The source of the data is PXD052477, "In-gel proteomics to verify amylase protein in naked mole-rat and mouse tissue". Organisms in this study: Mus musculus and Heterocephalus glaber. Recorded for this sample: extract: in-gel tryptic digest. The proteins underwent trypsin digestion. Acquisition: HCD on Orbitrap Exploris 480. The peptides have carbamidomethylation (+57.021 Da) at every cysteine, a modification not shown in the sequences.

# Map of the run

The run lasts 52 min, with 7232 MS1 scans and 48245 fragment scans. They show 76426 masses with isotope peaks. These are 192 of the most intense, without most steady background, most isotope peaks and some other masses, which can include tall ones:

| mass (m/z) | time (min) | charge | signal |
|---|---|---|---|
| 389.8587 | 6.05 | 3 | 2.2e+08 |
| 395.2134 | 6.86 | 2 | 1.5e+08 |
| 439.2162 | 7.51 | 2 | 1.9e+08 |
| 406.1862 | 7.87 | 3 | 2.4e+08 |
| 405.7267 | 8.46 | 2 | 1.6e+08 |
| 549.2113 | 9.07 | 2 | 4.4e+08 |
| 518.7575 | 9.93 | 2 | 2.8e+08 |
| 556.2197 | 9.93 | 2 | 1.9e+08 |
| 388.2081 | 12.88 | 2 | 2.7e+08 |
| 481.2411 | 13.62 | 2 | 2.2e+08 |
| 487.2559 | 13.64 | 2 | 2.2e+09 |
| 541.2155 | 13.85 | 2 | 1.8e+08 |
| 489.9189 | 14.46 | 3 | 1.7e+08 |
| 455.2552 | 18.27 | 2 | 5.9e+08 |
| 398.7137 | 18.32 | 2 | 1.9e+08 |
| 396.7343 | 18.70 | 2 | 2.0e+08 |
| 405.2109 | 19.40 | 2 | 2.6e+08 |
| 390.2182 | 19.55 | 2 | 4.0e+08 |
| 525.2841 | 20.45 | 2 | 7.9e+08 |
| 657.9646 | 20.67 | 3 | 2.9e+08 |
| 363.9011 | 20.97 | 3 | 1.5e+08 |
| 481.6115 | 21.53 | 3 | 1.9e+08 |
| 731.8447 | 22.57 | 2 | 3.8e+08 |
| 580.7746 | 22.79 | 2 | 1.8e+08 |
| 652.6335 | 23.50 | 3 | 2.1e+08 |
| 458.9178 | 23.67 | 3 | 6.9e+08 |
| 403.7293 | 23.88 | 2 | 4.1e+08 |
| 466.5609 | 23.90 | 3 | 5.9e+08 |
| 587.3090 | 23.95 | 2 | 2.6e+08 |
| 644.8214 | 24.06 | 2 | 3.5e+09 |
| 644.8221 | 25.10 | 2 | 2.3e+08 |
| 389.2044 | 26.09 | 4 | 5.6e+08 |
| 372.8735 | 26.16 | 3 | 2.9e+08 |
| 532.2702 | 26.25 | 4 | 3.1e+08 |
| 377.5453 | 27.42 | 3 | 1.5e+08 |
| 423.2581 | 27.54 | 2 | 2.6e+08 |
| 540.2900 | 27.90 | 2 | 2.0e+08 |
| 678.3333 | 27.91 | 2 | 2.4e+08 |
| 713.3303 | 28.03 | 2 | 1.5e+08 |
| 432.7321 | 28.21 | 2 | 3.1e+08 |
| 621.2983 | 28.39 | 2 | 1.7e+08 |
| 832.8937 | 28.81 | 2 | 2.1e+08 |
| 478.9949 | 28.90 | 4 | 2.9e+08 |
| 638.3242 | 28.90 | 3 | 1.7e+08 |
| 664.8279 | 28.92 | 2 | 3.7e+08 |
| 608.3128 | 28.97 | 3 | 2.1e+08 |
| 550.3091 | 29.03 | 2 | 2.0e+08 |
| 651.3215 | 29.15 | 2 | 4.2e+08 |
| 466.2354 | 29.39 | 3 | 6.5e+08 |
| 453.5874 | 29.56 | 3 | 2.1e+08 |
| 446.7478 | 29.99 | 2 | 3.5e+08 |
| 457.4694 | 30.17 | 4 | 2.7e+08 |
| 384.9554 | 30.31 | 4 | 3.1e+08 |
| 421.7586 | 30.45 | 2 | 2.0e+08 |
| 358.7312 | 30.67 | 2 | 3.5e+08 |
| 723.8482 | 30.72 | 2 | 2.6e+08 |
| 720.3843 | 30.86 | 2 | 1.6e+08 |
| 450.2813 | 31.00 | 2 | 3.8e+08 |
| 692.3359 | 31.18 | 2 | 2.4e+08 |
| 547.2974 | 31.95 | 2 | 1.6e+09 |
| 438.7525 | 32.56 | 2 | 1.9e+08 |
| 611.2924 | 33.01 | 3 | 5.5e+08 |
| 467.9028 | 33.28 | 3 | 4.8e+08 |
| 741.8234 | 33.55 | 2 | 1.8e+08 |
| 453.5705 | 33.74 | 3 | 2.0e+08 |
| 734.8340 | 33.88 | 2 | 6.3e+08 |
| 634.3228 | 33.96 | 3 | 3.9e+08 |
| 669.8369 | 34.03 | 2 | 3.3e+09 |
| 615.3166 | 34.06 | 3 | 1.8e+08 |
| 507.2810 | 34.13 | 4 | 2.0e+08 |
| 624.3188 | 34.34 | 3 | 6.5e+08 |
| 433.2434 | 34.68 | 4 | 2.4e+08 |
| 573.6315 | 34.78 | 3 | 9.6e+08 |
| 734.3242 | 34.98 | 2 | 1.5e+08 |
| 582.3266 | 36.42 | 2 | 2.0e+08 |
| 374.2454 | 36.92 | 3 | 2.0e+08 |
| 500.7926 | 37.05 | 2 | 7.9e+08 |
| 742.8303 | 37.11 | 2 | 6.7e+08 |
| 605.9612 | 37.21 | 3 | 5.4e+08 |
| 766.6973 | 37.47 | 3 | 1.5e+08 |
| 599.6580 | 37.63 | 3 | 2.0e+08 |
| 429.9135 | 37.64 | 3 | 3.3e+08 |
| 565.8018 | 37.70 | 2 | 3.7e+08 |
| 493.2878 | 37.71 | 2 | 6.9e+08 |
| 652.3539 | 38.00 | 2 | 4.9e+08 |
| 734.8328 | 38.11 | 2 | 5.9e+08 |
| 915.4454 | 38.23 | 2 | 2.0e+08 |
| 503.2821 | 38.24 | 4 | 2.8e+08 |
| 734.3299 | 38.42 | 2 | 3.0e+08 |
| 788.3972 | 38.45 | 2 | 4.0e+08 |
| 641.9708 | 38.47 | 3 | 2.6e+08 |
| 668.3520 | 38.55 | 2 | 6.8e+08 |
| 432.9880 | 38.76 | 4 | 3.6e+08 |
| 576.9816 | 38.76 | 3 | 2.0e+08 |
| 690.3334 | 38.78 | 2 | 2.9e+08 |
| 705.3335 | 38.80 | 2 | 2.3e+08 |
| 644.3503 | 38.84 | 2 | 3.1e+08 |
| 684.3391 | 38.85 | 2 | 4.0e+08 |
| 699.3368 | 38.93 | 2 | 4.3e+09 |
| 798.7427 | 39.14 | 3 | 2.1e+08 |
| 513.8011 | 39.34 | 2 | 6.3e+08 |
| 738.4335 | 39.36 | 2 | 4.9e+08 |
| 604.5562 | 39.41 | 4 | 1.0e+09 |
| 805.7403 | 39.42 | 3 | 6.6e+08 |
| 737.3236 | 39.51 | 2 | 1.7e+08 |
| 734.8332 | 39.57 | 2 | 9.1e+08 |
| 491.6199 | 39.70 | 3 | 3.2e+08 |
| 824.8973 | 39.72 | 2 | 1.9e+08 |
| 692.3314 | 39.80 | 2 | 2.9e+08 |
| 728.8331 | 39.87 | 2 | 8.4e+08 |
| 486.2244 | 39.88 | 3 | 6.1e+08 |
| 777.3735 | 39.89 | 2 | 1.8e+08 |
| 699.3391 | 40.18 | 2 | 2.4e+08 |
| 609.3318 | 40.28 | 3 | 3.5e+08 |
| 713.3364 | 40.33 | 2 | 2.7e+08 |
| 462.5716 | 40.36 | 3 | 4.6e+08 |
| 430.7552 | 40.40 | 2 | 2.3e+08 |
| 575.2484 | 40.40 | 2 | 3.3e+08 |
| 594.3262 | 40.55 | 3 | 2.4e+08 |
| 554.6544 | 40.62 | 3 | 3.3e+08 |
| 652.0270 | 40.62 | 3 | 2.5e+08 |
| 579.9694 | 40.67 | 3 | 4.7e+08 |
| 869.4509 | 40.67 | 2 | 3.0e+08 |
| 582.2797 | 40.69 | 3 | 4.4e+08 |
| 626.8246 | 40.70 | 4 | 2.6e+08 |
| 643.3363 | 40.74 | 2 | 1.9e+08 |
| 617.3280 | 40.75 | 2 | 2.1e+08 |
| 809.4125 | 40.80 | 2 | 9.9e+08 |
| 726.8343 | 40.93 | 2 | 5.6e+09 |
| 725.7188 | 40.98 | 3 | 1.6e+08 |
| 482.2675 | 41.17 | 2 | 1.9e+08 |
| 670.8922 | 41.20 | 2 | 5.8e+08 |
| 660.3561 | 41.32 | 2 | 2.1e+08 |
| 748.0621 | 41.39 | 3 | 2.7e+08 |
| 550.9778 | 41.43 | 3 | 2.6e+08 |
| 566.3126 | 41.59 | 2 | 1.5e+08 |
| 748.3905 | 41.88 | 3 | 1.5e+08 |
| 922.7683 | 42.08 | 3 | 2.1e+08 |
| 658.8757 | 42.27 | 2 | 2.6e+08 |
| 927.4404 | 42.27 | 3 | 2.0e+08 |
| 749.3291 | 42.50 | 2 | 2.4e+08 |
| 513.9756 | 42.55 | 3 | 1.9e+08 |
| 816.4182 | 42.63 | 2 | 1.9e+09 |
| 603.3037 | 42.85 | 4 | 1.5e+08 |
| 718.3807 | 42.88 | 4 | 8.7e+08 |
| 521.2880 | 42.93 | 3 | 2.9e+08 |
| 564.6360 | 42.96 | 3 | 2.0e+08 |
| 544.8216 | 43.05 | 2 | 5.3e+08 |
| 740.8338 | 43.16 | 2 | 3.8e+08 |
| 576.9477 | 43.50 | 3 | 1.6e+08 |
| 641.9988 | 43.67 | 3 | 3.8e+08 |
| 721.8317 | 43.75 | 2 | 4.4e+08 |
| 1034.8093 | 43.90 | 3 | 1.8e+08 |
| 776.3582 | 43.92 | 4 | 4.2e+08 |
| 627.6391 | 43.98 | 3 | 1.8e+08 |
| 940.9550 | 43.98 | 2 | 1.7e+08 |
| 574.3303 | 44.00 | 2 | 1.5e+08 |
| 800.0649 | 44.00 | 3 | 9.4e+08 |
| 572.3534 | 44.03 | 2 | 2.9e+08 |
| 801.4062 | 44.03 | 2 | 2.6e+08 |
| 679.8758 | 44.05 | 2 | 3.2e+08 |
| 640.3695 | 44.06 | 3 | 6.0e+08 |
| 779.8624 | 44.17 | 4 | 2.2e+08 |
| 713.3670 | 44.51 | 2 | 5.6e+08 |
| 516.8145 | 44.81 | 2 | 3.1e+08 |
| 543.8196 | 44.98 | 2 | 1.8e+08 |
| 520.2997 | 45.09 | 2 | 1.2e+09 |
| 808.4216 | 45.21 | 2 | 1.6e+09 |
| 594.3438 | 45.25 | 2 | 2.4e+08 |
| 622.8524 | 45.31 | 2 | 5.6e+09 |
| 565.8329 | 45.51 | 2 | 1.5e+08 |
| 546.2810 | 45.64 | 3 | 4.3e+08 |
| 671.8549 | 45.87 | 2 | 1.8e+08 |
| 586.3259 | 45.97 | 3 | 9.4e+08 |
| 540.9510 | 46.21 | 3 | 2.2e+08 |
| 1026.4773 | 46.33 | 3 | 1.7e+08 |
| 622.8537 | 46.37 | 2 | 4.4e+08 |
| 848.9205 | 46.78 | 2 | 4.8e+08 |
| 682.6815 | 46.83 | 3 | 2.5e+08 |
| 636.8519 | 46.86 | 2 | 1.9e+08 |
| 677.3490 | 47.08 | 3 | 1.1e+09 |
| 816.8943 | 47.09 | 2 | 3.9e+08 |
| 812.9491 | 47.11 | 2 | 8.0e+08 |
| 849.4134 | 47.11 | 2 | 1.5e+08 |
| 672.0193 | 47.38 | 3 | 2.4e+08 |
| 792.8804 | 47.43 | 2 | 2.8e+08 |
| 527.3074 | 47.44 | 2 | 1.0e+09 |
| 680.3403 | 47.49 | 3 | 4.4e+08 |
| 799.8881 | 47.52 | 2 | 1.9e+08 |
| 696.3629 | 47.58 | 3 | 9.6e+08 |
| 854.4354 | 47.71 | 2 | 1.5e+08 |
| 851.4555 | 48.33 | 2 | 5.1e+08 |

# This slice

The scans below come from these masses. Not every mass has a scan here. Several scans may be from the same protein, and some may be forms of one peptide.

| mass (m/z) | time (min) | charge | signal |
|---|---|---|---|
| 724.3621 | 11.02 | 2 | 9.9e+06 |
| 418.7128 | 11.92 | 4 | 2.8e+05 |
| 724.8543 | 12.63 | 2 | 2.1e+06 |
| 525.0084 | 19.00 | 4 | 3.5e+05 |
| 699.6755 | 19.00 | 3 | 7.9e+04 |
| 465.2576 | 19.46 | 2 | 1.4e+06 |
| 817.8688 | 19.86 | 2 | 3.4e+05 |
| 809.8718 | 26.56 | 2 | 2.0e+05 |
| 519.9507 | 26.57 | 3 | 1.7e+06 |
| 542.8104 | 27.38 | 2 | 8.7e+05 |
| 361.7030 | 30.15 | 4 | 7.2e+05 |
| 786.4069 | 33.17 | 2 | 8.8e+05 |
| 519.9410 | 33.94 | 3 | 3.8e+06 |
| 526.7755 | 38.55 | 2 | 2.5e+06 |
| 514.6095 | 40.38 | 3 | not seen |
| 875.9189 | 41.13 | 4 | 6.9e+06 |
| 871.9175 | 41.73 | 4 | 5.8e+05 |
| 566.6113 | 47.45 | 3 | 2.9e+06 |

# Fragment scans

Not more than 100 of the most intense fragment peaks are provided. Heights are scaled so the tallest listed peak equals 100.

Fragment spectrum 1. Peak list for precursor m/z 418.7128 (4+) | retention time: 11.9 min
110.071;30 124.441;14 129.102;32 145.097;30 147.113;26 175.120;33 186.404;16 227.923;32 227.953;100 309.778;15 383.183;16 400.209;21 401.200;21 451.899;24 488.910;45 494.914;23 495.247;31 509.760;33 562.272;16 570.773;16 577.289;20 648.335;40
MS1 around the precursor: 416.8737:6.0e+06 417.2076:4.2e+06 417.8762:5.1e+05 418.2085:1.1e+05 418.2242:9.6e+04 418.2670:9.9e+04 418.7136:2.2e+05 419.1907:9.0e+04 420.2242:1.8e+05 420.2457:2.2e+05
Labelled peaks: -
ID: no confident match

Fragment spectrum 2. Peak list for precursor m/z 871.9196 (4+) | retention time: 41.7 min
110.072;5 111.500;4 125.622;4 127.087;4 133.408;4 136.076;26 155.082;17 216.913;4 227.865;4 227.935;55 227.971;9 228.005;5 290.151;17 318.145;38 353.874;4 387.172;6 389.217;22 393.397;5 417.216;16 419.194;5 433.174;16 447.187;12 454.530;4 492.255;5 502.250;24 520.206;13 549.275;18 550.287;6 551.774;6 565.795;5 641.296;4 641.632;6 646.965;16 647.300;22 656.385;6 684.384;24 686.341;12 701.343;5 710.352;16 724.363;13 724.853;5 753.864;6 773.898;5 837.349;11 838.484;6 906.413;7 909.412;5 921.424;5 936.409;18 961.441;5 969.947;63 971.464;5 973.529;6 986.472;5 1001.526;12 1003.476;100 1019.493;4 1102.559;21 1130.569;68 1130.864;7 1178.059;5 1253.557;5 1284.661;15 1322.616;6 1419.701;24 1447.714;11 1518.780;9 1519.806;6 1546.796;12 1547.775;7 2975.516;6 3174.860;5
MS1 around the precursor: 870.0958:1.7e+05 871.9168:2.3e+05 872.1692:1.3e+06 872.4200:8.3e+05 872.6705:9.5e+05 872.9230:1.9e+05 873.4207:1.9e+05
Labelled peaks: 492.255 = y4; 549.275 = y5; 686.341 = y6; 906.413 = y8; 1003.476 = y9; 502.250 = y9 2+; 1102.559 = y10; 551.774 = y10 2+; 1322.616 = y12; 1419.701 = y13; 710.352 = y13 2+; 753.864 = y14 2+; 921.424 = y17 2+; 969.947 = y18 2+; 646.965 = y18 3+; 1019.493 = y19 2+; 1178.059 = y22 2+; 684.384 = b6; 1001.526 = b9; 1130.569 = b10; 565.795 = b10 2+; 1284.661 = b12; 1447.714 = b13; 724.363 = b13 2+; 1546.796 = b14; 773.898 = b14 2+; 986.472 = y9-NH3; 961.441 = y18-NH3 2+; 973.529 = a9; 1518.780 = a14; 127.087 = int. PG-CO; 155.082 = int. PG; 318.145 = int. PGY; 417.216 = int. VPGY; 433.174 = int. PGYD; 447.187 = int. PGYE; 520.206 = int. PGYDS; 110.072 = Imm-H; 136.076 = Imm-Y; 647.300 = y18 3+ 13C
ID: MLSRPVPGYEPGYVPGYDSPGYVPGYHGPGYR 99%

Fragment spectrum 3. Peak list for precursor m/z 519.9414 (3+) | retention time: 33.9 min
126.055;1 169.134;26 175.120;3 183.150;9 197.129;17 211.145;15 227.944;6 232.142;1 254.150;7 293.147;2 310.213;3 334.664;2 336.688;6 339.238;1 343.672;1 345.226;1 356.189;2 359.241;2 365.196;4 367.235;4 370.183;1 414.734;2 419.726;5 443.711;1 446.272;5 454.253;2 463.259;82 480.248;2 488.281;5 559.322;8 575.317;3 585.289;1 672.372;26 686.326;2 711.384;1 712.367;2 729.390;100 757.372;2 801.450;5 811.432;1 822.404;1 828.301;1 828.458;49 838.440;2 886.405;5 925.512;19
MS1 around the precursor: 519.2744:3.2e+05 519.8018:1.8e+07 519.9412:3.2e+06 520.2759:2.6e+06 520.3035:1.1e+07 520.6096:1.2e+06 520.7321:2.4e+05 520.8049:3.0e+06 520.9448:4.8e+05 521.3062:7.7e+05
Labelled peaks: 175.120 = y1; 359.241 = y3; 488.281 = y4; 559.322 = y5; 801.450 = y7; 585.289 = b5; 293.147 = b5 2+; 686.326 = b6; 343.672 = b6 2+; 757.372 = b7; 886.405 = b8; 443.711 = b8 2+; 334.664 = b6-H2O 2+; 370.183 = b7-H2O 2+
ID: SPRPM(ox)TAELAEALR 90%
Probably mixed in: IPVGPETLGR (2+), giving 211.145 = b2; 232.142 = y2; 310.213 = b3; 345.226 = y3; 367.235 = b4; 446.272 = y4; 575.317 = y5; 672.372 = y6; 729.390 = y7; 828.458 = y8; 925.512 = y9

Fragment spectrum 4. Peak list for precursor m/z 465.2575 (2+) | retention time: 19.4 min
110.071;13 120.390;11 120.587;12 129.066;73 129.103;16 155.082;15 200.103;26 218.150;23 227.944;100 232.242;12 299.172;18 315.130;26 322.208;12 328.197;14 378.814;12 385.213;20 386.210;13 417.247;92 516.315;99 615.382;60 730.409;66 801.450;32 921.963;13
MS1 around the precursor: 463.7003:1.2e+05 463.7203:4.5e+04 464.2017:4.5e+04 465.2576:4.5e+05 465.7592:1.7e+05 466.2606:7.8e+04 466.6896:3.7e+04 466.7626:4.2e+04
Labelled peaks: 218.150 = y2; 417.247 = y4; 516.315 = y5; 615.382 = y6; 730.409 = y7; 801.450 = y8; 129.066 = b2; 200.103 = b3; 315.130 = b4; 129.103 = y1-H2O; 328.197 = y3-H2O; 299.172 = int. VAQ
ID: GAADVVAQAK 99%

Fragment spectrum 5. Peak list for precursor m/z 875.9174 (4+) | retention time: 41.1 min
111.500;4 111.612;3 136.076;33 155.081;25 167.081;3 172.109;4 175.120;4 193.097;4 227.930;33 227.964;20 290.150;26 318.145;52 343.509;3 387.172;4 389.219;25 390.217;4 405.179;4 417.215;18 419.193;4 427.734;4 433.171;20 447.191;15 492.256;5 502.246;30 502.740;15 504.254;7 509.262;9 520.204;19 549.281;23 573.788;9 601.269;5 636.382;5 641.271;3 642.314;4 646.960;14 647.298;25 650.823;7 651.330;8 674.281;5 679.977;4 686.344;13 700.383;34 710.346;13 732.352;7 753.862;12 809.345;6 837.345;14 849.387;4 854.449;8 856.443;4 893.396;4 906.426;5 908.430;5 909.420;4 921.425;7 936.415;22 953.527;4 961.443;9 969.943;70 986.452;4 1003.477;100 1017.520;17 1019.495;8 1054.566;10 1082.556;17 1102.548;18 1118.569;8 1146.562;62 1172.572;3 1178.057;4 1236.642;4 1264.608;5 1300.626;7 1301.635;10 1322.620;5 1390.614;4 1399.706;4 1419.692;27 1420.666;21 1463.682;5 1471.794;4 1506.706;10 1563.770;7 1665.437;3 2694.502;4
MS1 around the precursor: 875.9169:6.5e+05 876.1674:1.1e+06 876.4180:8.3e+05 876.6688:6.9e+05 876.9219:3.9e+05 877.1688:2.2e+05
Against scan 2, this peptide measures about 15.99 Da heavier. Shared peaks include that scan's y13, y13 2+, y14 2+, y17 2+, y18 2+, y18 3+, y19 2+ and y22 2+. Shifted by that mass, divided by the ion's charge: scan 2's b6 to 700.383, b9 to 1017.520, b10 to 1146.562, b10 2+ to 573.788, b12 to 1300.626.
Labelled peaks: 175.120 = y1; 492.256 = y4; 549.281 = y5; 686.344 = y6; 849.387 = y7; 906.426 = y8; 1003.477 = y9; 502.246 = y9 2+; 1102.548 = y10; 1322.620 = y12; 1419.692 = y13; 710.346 = y13 2+; 1506.706 = y14; 753.862 = y14 2+; 921.425 = y17 2+; 969.943 = y18 2+; 646.960 = y18 3+; 1019.495 = y19 2+; 679.977 = y19 3+; 1178.057 = y22 2+; 504.254 = b4; 700.383 = b6; 854.449 = b8; 427.734 = b8 2+; 1017.520 = b9; 509.262 = b9 2+; 1146.562 = b10; 573.788 = b10 2+; 1300.626 = b12; 650.823 = b12 2+; 1463.682 = b13; 732.352 = b13 2+; 986.452 = y9-NH3; 961.443 = y18-NH3 2+; 636.382 = b6-CH4SO; 390.217 = b7-H2O 2+; 953.527 = b9-CH4SO; 1236.642 = b12-CH4SO; 642.314 = b12-NH3 2+; 1399.706 = b13-CH4SO; 1118.569 = a10; 155.081 = int. PG; 318.145 = int. PGY; 405.179 = int. SPGY; 417.215 = int. VPGY; 433.171 = int. PGYD; 447.191 = int. PGYE; 520.204 = int. PGYDS; 136.076 = Imm-Y; 647.298 = y18 3+ 13C; 651.330 = b12 2+ 13C; 1301.635 = b12 13C
ID: M(ox)LSRPVPGYEPGYVPGYDSPGYVPGYHGPGYR 99%

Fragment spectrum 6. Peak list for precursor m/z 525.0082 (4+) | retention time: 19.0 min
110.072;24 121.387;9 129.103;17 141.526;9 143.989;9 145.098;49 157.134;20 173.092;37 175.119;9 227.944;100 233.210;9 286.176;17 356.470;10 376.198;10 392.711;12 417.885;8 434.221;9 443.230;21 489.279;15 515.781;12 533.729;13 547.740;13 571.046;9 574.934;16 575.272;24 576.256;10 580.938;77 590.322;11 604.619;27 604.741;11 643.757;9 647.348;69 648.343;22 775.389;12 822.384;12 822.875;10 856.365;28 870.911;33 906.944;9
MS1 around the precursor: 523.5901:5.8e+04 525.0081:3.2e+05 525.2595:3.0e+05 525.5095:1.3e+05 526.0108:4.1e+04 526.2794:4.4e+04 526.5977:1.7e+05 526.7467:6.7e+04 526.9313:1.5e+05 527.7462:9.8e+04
Labelled peaks: 175.119 = y1; 376.198 = y4; 489.279 = y5; 590.322 = y6; 647.348 = y7; 392.711 = y8 2+; 443.230 = y9 2+; 822.384 = y16 2+; 870.911 = y17 2+; 580.938 = y17 3+; 604.619 = y18 3+; 173.092 = b2; 286.176 = b3; 434.221 = y9-H2O 2+; 145.098 = a2; 110.072 = Imm-H
ID: TALAPGNDRNSDTHGTLGSGR 99%

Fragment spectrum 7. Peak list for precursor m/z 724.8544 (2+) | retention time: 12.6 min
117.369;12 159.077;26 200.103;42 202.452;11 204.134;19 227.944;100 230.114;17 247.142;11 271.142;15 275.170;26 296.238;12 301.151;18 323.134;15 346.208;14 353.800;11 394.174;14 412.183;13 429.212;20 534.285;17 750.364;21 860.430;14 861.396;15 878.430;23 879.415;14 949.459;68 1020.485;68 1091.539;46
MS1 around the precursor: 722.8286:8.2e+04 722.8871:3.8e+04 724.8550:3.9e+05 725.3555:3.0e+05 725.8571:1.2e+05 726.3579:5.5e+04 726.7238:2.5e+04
Labelled peaks: 204.134 = y2; 275.170 = y3; 346.208 = y4; 534.285 = y6; 750.364 = y8; 878.430 = y9; 949.459 = y10; 1020.485 = y11; 1091.539 = y12; 159.077 = b2; 230.114 = b3; 429.212 = b5; 861.396 = y9-NH3; 412.183 = b5-NH3; 200.103 = int. AQ; 271.142 = int. AAQ; 301.151 = int. AQT
ID: SAAQAAAQTN(deam)STAAGK 98%

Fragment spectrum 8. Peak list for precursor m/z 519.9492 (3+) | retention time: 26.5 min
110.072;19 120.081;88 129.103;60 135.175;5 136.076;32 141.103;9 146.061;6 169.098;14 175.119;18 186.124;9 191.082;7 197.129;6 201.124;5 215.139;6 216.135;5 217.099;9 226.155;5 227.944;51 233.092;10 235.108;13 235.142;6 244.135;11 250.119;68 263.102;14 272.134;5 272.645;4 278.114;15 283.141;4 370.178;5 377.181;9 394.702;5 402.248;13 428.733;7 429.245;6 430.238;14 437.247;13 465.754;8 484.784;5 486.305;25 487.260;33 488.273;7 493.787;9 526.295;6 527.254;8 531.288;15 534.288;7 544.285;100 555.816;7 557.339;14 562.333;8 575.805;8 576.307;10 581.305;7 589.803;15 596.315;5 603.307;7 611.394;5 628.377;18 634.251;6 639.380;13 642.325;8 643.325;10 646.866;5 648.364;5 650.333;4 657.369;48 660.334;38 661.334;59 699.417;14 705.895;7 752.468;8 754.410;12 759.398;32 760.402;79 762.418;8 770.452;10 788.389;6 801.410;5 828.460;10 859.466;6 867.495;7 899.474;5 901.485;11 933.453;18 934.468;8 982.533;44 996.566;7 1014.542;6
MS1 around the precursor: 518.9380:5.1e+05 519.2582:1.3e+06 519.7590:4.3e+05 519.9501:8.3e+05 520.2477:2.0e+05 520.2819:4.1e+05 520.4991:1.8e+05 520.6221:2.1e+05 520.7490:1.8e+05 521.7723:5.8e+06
Labelled peaks: 175.119 = y1; 487.260 = y4; 244.135 = y4 2+; 544.285 = y5; 272.645 = y5 2+; 657.369 = y6; 770.452 = y7; 982.533 = y9; 555.816 = y10 2+; 705.895 = y13 2+; 263.102 = b2; 576.307 = b5; 788.389 = b7; 394.702 = b7 2+; 901.485 = b8; 527.254 = y5-NH3; 639.380 = y12-H2O 2+; 996.566 = b9-H2O; 235.108 = a2; 760.402 = a7; 429.245 = int. DGKK; 120.081 = Imm-F
ID: FDGKKPDILGPNTR 90%

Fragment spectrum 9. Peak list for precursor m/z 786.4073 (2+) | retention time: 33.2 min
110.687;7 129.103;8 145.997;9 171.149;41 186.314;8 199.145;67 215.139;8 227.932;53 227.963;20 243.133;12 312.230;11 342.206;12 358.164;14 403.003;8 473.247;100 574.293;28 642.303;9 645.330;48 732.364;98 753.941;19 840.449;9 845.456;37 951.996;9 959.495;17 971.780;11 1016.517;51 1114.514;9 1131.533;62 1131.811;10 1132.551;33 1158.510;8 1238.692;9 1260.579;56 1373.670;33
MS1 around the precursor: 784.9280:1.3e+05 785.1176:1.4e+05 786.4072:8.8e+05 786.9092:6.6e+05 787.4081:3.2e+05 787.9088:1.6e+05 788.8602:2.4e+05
Labelled peaks: 473.247 = y5; 574.293 = y6; 645.330 = y7; 732.364 = y8; 845.456 = y9; 959.495 = y10; 1016.517 = y11; 1131.533 = y12; 1260.579 = y13; 1373.670 = y14; 199.145 = b2; 312.230 = b3; 840.449 = b8; 1114.514 = y12-NH3; 171.149 = a2; 215.139 = int. LE-CO; 243.133 = int. LE; 342.206 = int. VLE; 358.164 = int. LED
ID: VVLEDGNLSATPGSGR 99%

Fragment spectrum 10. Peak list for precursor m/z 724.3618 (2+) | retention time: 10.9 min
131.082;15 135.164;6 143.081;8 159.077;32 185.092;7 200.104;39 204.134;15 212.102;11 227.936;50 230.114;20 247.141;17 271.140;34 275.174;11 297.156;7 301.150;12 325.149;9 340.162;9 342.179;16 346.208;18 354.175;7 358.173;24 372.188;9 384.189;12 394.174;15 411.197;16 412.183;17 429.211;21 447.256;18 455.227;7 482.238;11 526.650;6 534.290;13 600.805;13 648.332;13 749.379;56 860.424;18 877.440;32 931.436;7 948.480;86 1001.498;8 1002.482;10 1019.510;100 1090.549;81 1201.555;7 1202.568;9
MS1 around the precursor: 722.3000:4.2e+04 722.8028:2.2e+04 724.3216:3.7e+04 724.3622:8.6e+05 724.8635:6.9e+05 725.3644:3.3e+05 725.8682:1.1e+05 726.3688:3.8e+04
Against scan 7, the neutral mass is about 0.99 Da lighter. Recurring here: that scan's b2, b3, b5, y2, y3, y4 and y6. Moved by the same mass: that scan's y8 to 749.379, y9 to 877.440, y10 to 948.480, y11 to 1019.510, y12 to 1090.549.
Labelled peaks: 204.134 = y2; 275.174 = y3; 346.208 = y4; 447.256 = y5; 534.290 = y6; 648.332 = y7; 749.379 = y8; 877.440 = y9; 948.480 = y10; 1019.510 = y11; 1090.549 = y12; 159.077 = b2; 230.114 = b3; 358.173 = b4; 429.211 = b5; 860.424 = y9-NH3; 1001.498 = y11-H2O; 1002.482 = y11-NH3; 600.805 = y13-H2O 2+; 212.102 = b3-H2O; 340.162 = b4-H2O; 411.197 = b5-H2O; 412.183 = b5-NH3; 482.238 = b6-H2O; 131.082 = a2; 143.081 = int. AA; 200.104 = int. AQ; 271.140 = int. AAQ; 301.150 = int. AQT; 342.179 = int. AAQA; 372.188 = int. AAQT
ID: SAAQAAAQTNSTAAGK 99%

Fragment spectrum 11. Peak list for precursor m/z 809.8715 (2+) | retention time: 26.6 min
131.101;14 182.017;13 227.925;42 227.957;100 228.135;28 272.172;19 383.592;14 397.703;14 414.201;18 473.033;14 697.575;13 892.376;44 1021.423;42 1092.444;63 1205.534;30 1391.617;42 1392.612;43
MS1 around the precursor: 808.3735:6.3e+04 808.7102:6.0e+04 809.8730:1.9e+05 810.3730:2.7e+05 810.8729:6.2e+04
Labelled peaks: 272.172 = y2; 892.376 = y8; 1021.423 = y9; 1092.444 = y10; 1205.534 = y11; 1391.617 = y13; 228.135 = b2; 414.201 = b4; 1392.612 = y13 13C
ID: VQGELAESNCGAMPR 90%

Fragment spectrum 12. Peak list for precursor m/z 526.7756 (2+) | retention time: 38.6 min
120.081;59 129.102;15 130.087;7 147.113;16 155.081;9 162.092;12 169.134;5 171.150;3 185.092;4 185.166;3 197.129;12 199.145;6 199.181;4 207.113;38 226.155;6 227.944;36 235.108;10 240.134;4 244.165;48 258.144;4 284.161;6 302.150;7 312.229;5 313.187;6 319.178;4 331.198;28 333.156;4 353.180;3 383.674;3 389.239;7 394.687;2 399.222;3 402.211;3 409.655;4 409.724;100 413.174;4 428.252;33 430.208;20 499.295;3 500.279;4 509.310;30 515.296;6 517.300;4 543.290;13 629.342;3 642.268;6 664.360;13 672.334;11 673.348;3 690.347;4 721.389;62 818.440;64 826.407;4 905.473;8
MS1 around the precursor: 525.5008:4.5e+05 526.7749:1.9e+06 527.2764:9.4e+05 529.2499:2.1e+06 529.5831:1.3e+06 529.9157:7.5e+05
Labelled peaks: 147.113 = y1; 389.239 = y3; 517.300 = y4; 664.360 = y5; 721.389 = y6; 818.440 = y7; 409.724 = y7 2+; 905.473 = y8; 235.108 = b2; 129.102 = y1-H2O; 130.087 = y1-NH3; 258.144 = y2-H2O; 499.295 = y4-H2O; 207.113 = a2; 155.081 = int. PG; 185.092 = int. SP; 302.150 = int. PGF; 333.156 = int. GFQ; 430.208 = int. PGFQ; 543.290 = int. PGFQL; 672.334 = int. PGFQLE; 120.081 = Imm-F
ID: FSPGFQLEK 99%

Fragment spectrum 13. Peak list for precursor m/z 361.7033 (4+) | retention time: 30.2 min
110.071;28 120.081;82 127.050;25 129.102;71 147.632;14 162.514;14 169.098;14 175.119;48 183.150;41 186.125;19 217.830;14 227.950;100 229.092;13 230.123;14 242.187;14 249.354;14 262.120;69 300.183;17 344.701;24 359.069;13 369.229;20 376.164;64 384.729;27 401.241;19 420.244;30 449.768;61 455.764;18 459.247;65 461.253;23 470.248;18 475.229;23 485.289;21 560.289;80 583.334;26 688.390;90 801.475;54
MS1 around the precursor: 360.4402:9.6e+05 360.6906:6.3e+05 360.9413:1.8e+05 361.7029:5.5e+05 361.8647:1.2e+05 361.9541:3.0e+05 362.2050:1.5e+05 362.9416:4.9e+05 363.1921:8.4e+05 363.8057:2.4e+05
Labelled peaks: 175.119 = y1; 459.247 = y3; 230.123 = y3 2+; 560.289 = y4; 688.390 = y5; 344.701 = y5 2+; 801.475 = y6; 401.241 = y6 2+; 449.768 = y7 2+; 300.183 = y7 3+; 485.289 = y8 2+; 262.120 = b2; 376.164 = b3; 475.229 = b4; 583.334 = y10-NH3 2+; 169.098 = int. AP; 229.092 = int. NN; 242.187 = int. LK; 110.071 = Imm-H; 120.081 = Imm-F
ID: FNNVAPLKTHFR 99%

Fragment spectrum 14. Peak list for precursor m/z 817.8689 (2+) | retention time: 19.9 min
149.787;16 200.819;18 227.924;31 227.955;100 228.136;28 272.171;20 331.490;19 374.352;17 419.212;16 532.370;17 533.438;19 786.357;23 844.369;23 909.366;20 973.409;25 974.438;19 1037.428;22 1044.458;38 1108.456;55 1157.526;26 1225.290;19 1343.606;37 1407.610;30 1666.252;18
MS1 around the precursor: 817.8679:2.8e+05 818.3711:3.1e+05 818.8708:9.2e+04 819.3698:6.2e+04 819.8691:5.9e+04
Relative to scan 11, the neutral mass is about 15.99 Da heavier. The peaks in common include scan 11's b2 and y2. Moved by the same mass: scan 11's y9 to 1037.428, y10 to 1108.456, y13 to 1407.610.
Labelled peaks: 272.171 = y2; 419.212 = y3; 1037.428 = y9; 1108.456 = y10; 1407.610 = y13; 228.136 = b2; 1044.458 = y10-CH4SO; 1343.606 = y13-CH4SO
ID: VQGELAESNCGAM(ox)PR 85%; alternatively anything else 15%

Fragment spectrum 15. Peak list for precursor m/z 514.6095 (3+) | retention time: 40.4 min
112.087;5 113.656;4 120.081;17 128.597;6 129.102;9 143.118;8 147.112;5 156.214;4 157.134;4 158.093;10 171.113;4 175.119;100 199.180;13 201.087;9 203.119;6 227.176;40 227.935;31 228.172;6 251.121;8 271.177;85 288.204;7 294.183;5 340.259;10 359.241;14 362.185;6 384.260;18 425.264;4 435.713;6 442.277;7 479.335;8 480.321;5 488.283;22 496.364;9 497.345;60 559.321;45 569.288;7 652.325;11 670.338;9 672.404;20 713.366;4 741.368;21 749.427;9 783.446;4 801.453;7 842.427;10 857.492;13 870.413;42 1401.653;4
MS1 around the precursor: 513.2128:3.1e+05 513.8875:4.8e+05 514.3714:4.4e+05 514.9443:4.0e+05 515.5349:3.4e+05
Against scan 3, this peptide measures about 16.00 Da lighter. Shared peaks include that scan's y1, y3, y4, y5 and y7. Shifted by that mass, divided by the ion's charge: scan 3's b5 to 569.288, b6 to 670.338, b7 to 741.368, b8 to 870.413, b8 2+ to 435.713.
Labelled peaks: 175.119 = y1; 288.204 = y2; 359.241 = y3; 488.283 = y4; 559.321 = y5; 672.404 = y6; 801.453 = y7; 569.288 = b5; 670.338 = b6; 741.368 = b7; 870.413 = b8; 435.713 = b8 2+; 158.093 = y1-NH3; 271.177 = y2-NH3; 783.446 = y7-H2O; 652.325 = b6-H2O; 362.185 = b7-H2O 2+; 201.087 = int. AE; 112.087 = Imm-R-NH3
ID: SPRPMTAELAEALR 99%

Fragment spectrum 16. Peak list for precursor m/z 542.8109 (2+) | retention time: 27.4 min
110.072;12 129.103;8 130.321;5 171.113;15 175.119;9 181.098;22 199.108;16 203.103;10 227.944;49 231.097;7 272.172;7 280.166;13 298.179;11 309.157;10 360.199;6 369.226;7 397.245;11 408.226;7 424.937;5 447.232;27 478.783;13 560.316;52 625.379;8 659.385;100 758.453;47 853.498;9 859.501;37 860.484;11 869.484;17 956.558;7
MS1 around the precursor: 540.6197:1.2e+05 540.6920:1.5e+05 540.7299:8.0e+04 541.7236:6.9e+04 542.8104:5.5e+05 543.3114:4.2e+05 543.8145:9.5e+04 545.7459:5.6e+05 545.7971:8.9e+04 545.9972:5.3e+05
Labelled peaks: 175.119 = y1; 360.199 = y3; 447.232 = y4; 560.316 = y5; 659.385 = y6; 758.453 = y7; 859.501 = y8; 956.558 = y9; 478.783 = y9 2+; 309.157 = b4-H2O; 408.226 = b5-H2O; 171.113 = int. PT-CO; 181.098 = int. PT-H2O; 199.108 = int. PT; 280.166 = int. PTV-H2O; 298.179 = int. PTV; 397.245 = int. PTVV
ID: GAPTVVISQGR 99%

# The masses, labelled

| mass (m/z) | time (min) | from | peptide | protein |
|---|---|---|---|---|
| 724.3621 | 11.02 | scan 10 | SAAQAAAQTNSTAAGK | Plasminogen activator inhibitor 1 RNA-binding protein (G5BSQ3) |
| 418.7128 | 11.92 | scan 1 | not assigned | - |
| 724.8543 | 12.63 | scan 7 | SAAQAAAQTN(deam)STAAGK | Plasminogen activator inhibitor 1 RNA-binding protein (G5BSQ3) |
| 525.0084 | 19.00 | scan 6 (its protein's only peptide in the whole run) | TALAPGNDRNSDTHGTLGSGR | Mark4 (rests on one peptide) |
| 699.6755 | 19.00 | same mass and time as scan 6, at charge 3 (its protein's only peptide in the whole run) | TALAPGNDRNSDTHGTLGSGR | Mark4 (rests on one peptide) |
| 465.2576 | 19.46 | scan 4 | GAADVVAQAK | Dpysl4 |
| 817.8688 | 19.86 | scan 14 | VQGELAESNCGAM(ox)PR | Cntnap1 |
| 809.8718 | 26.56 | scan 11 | VQGELAESNCGAMPR | Cntnap1 |
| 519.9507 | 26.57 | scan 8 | FDGKKPDILGPNTR | UDP-glucuronosyltransferase (G5BZ78) |
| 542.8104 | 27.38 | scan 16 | GAPTVVISQGR | Dpysl4 |
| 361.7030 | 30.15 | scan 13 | FNNVAPLKTHFR | Cntnap1 |
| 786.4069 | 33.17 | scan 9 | VVLEDGNLSATPGSGR | Dpysl4 |
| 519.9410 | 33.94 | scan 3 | SPRPM(ox)TAELAEALR | Cntnap1 |
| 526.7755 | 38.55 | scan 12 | FSPGFQLEK | UDP-glucuronosyltransferase (G5BZ78) |
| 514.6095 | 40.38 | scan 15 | SPRPMTAELAEALR | Cntnap1 |
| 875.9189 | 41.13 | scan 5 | M(ox)LSRPVPGYEPGYVPGYDSPGYVPGYHGPGYR | Cntnap1 |
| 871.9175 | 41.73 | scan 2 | MLSRPVPGYEPGYVPGYDSPGYVPGYHGPGYR | Cntnap1 |
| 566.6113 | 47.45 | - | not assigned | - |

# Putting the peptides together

- Scans 2, 3, 5, 11, 13, 14 and 15: 4 peptides of Contactin-associated protein 1 (Cntnap1, A0AAX6RI95, Heterocephalus glaber). These scans cover residues 1027-1058 and 1215-1255 of its 1402 residues.
- Scans 4, 9 and 16: 3 peptides of Dihydropyrimidinase-related protein 4 (Dpysl4, G5BFB4, Heterocephalus glaber). These scans cover residues 259-268 and 441-467 of its 572 residues.
- Scans 8 and 12: 2 peptides of UDP-glucuronosyltransferase (LOC101698281, G5BZ78, Heterocephalus glaber). These scans cover residues 175-183 and 340-353 of its 530 residues.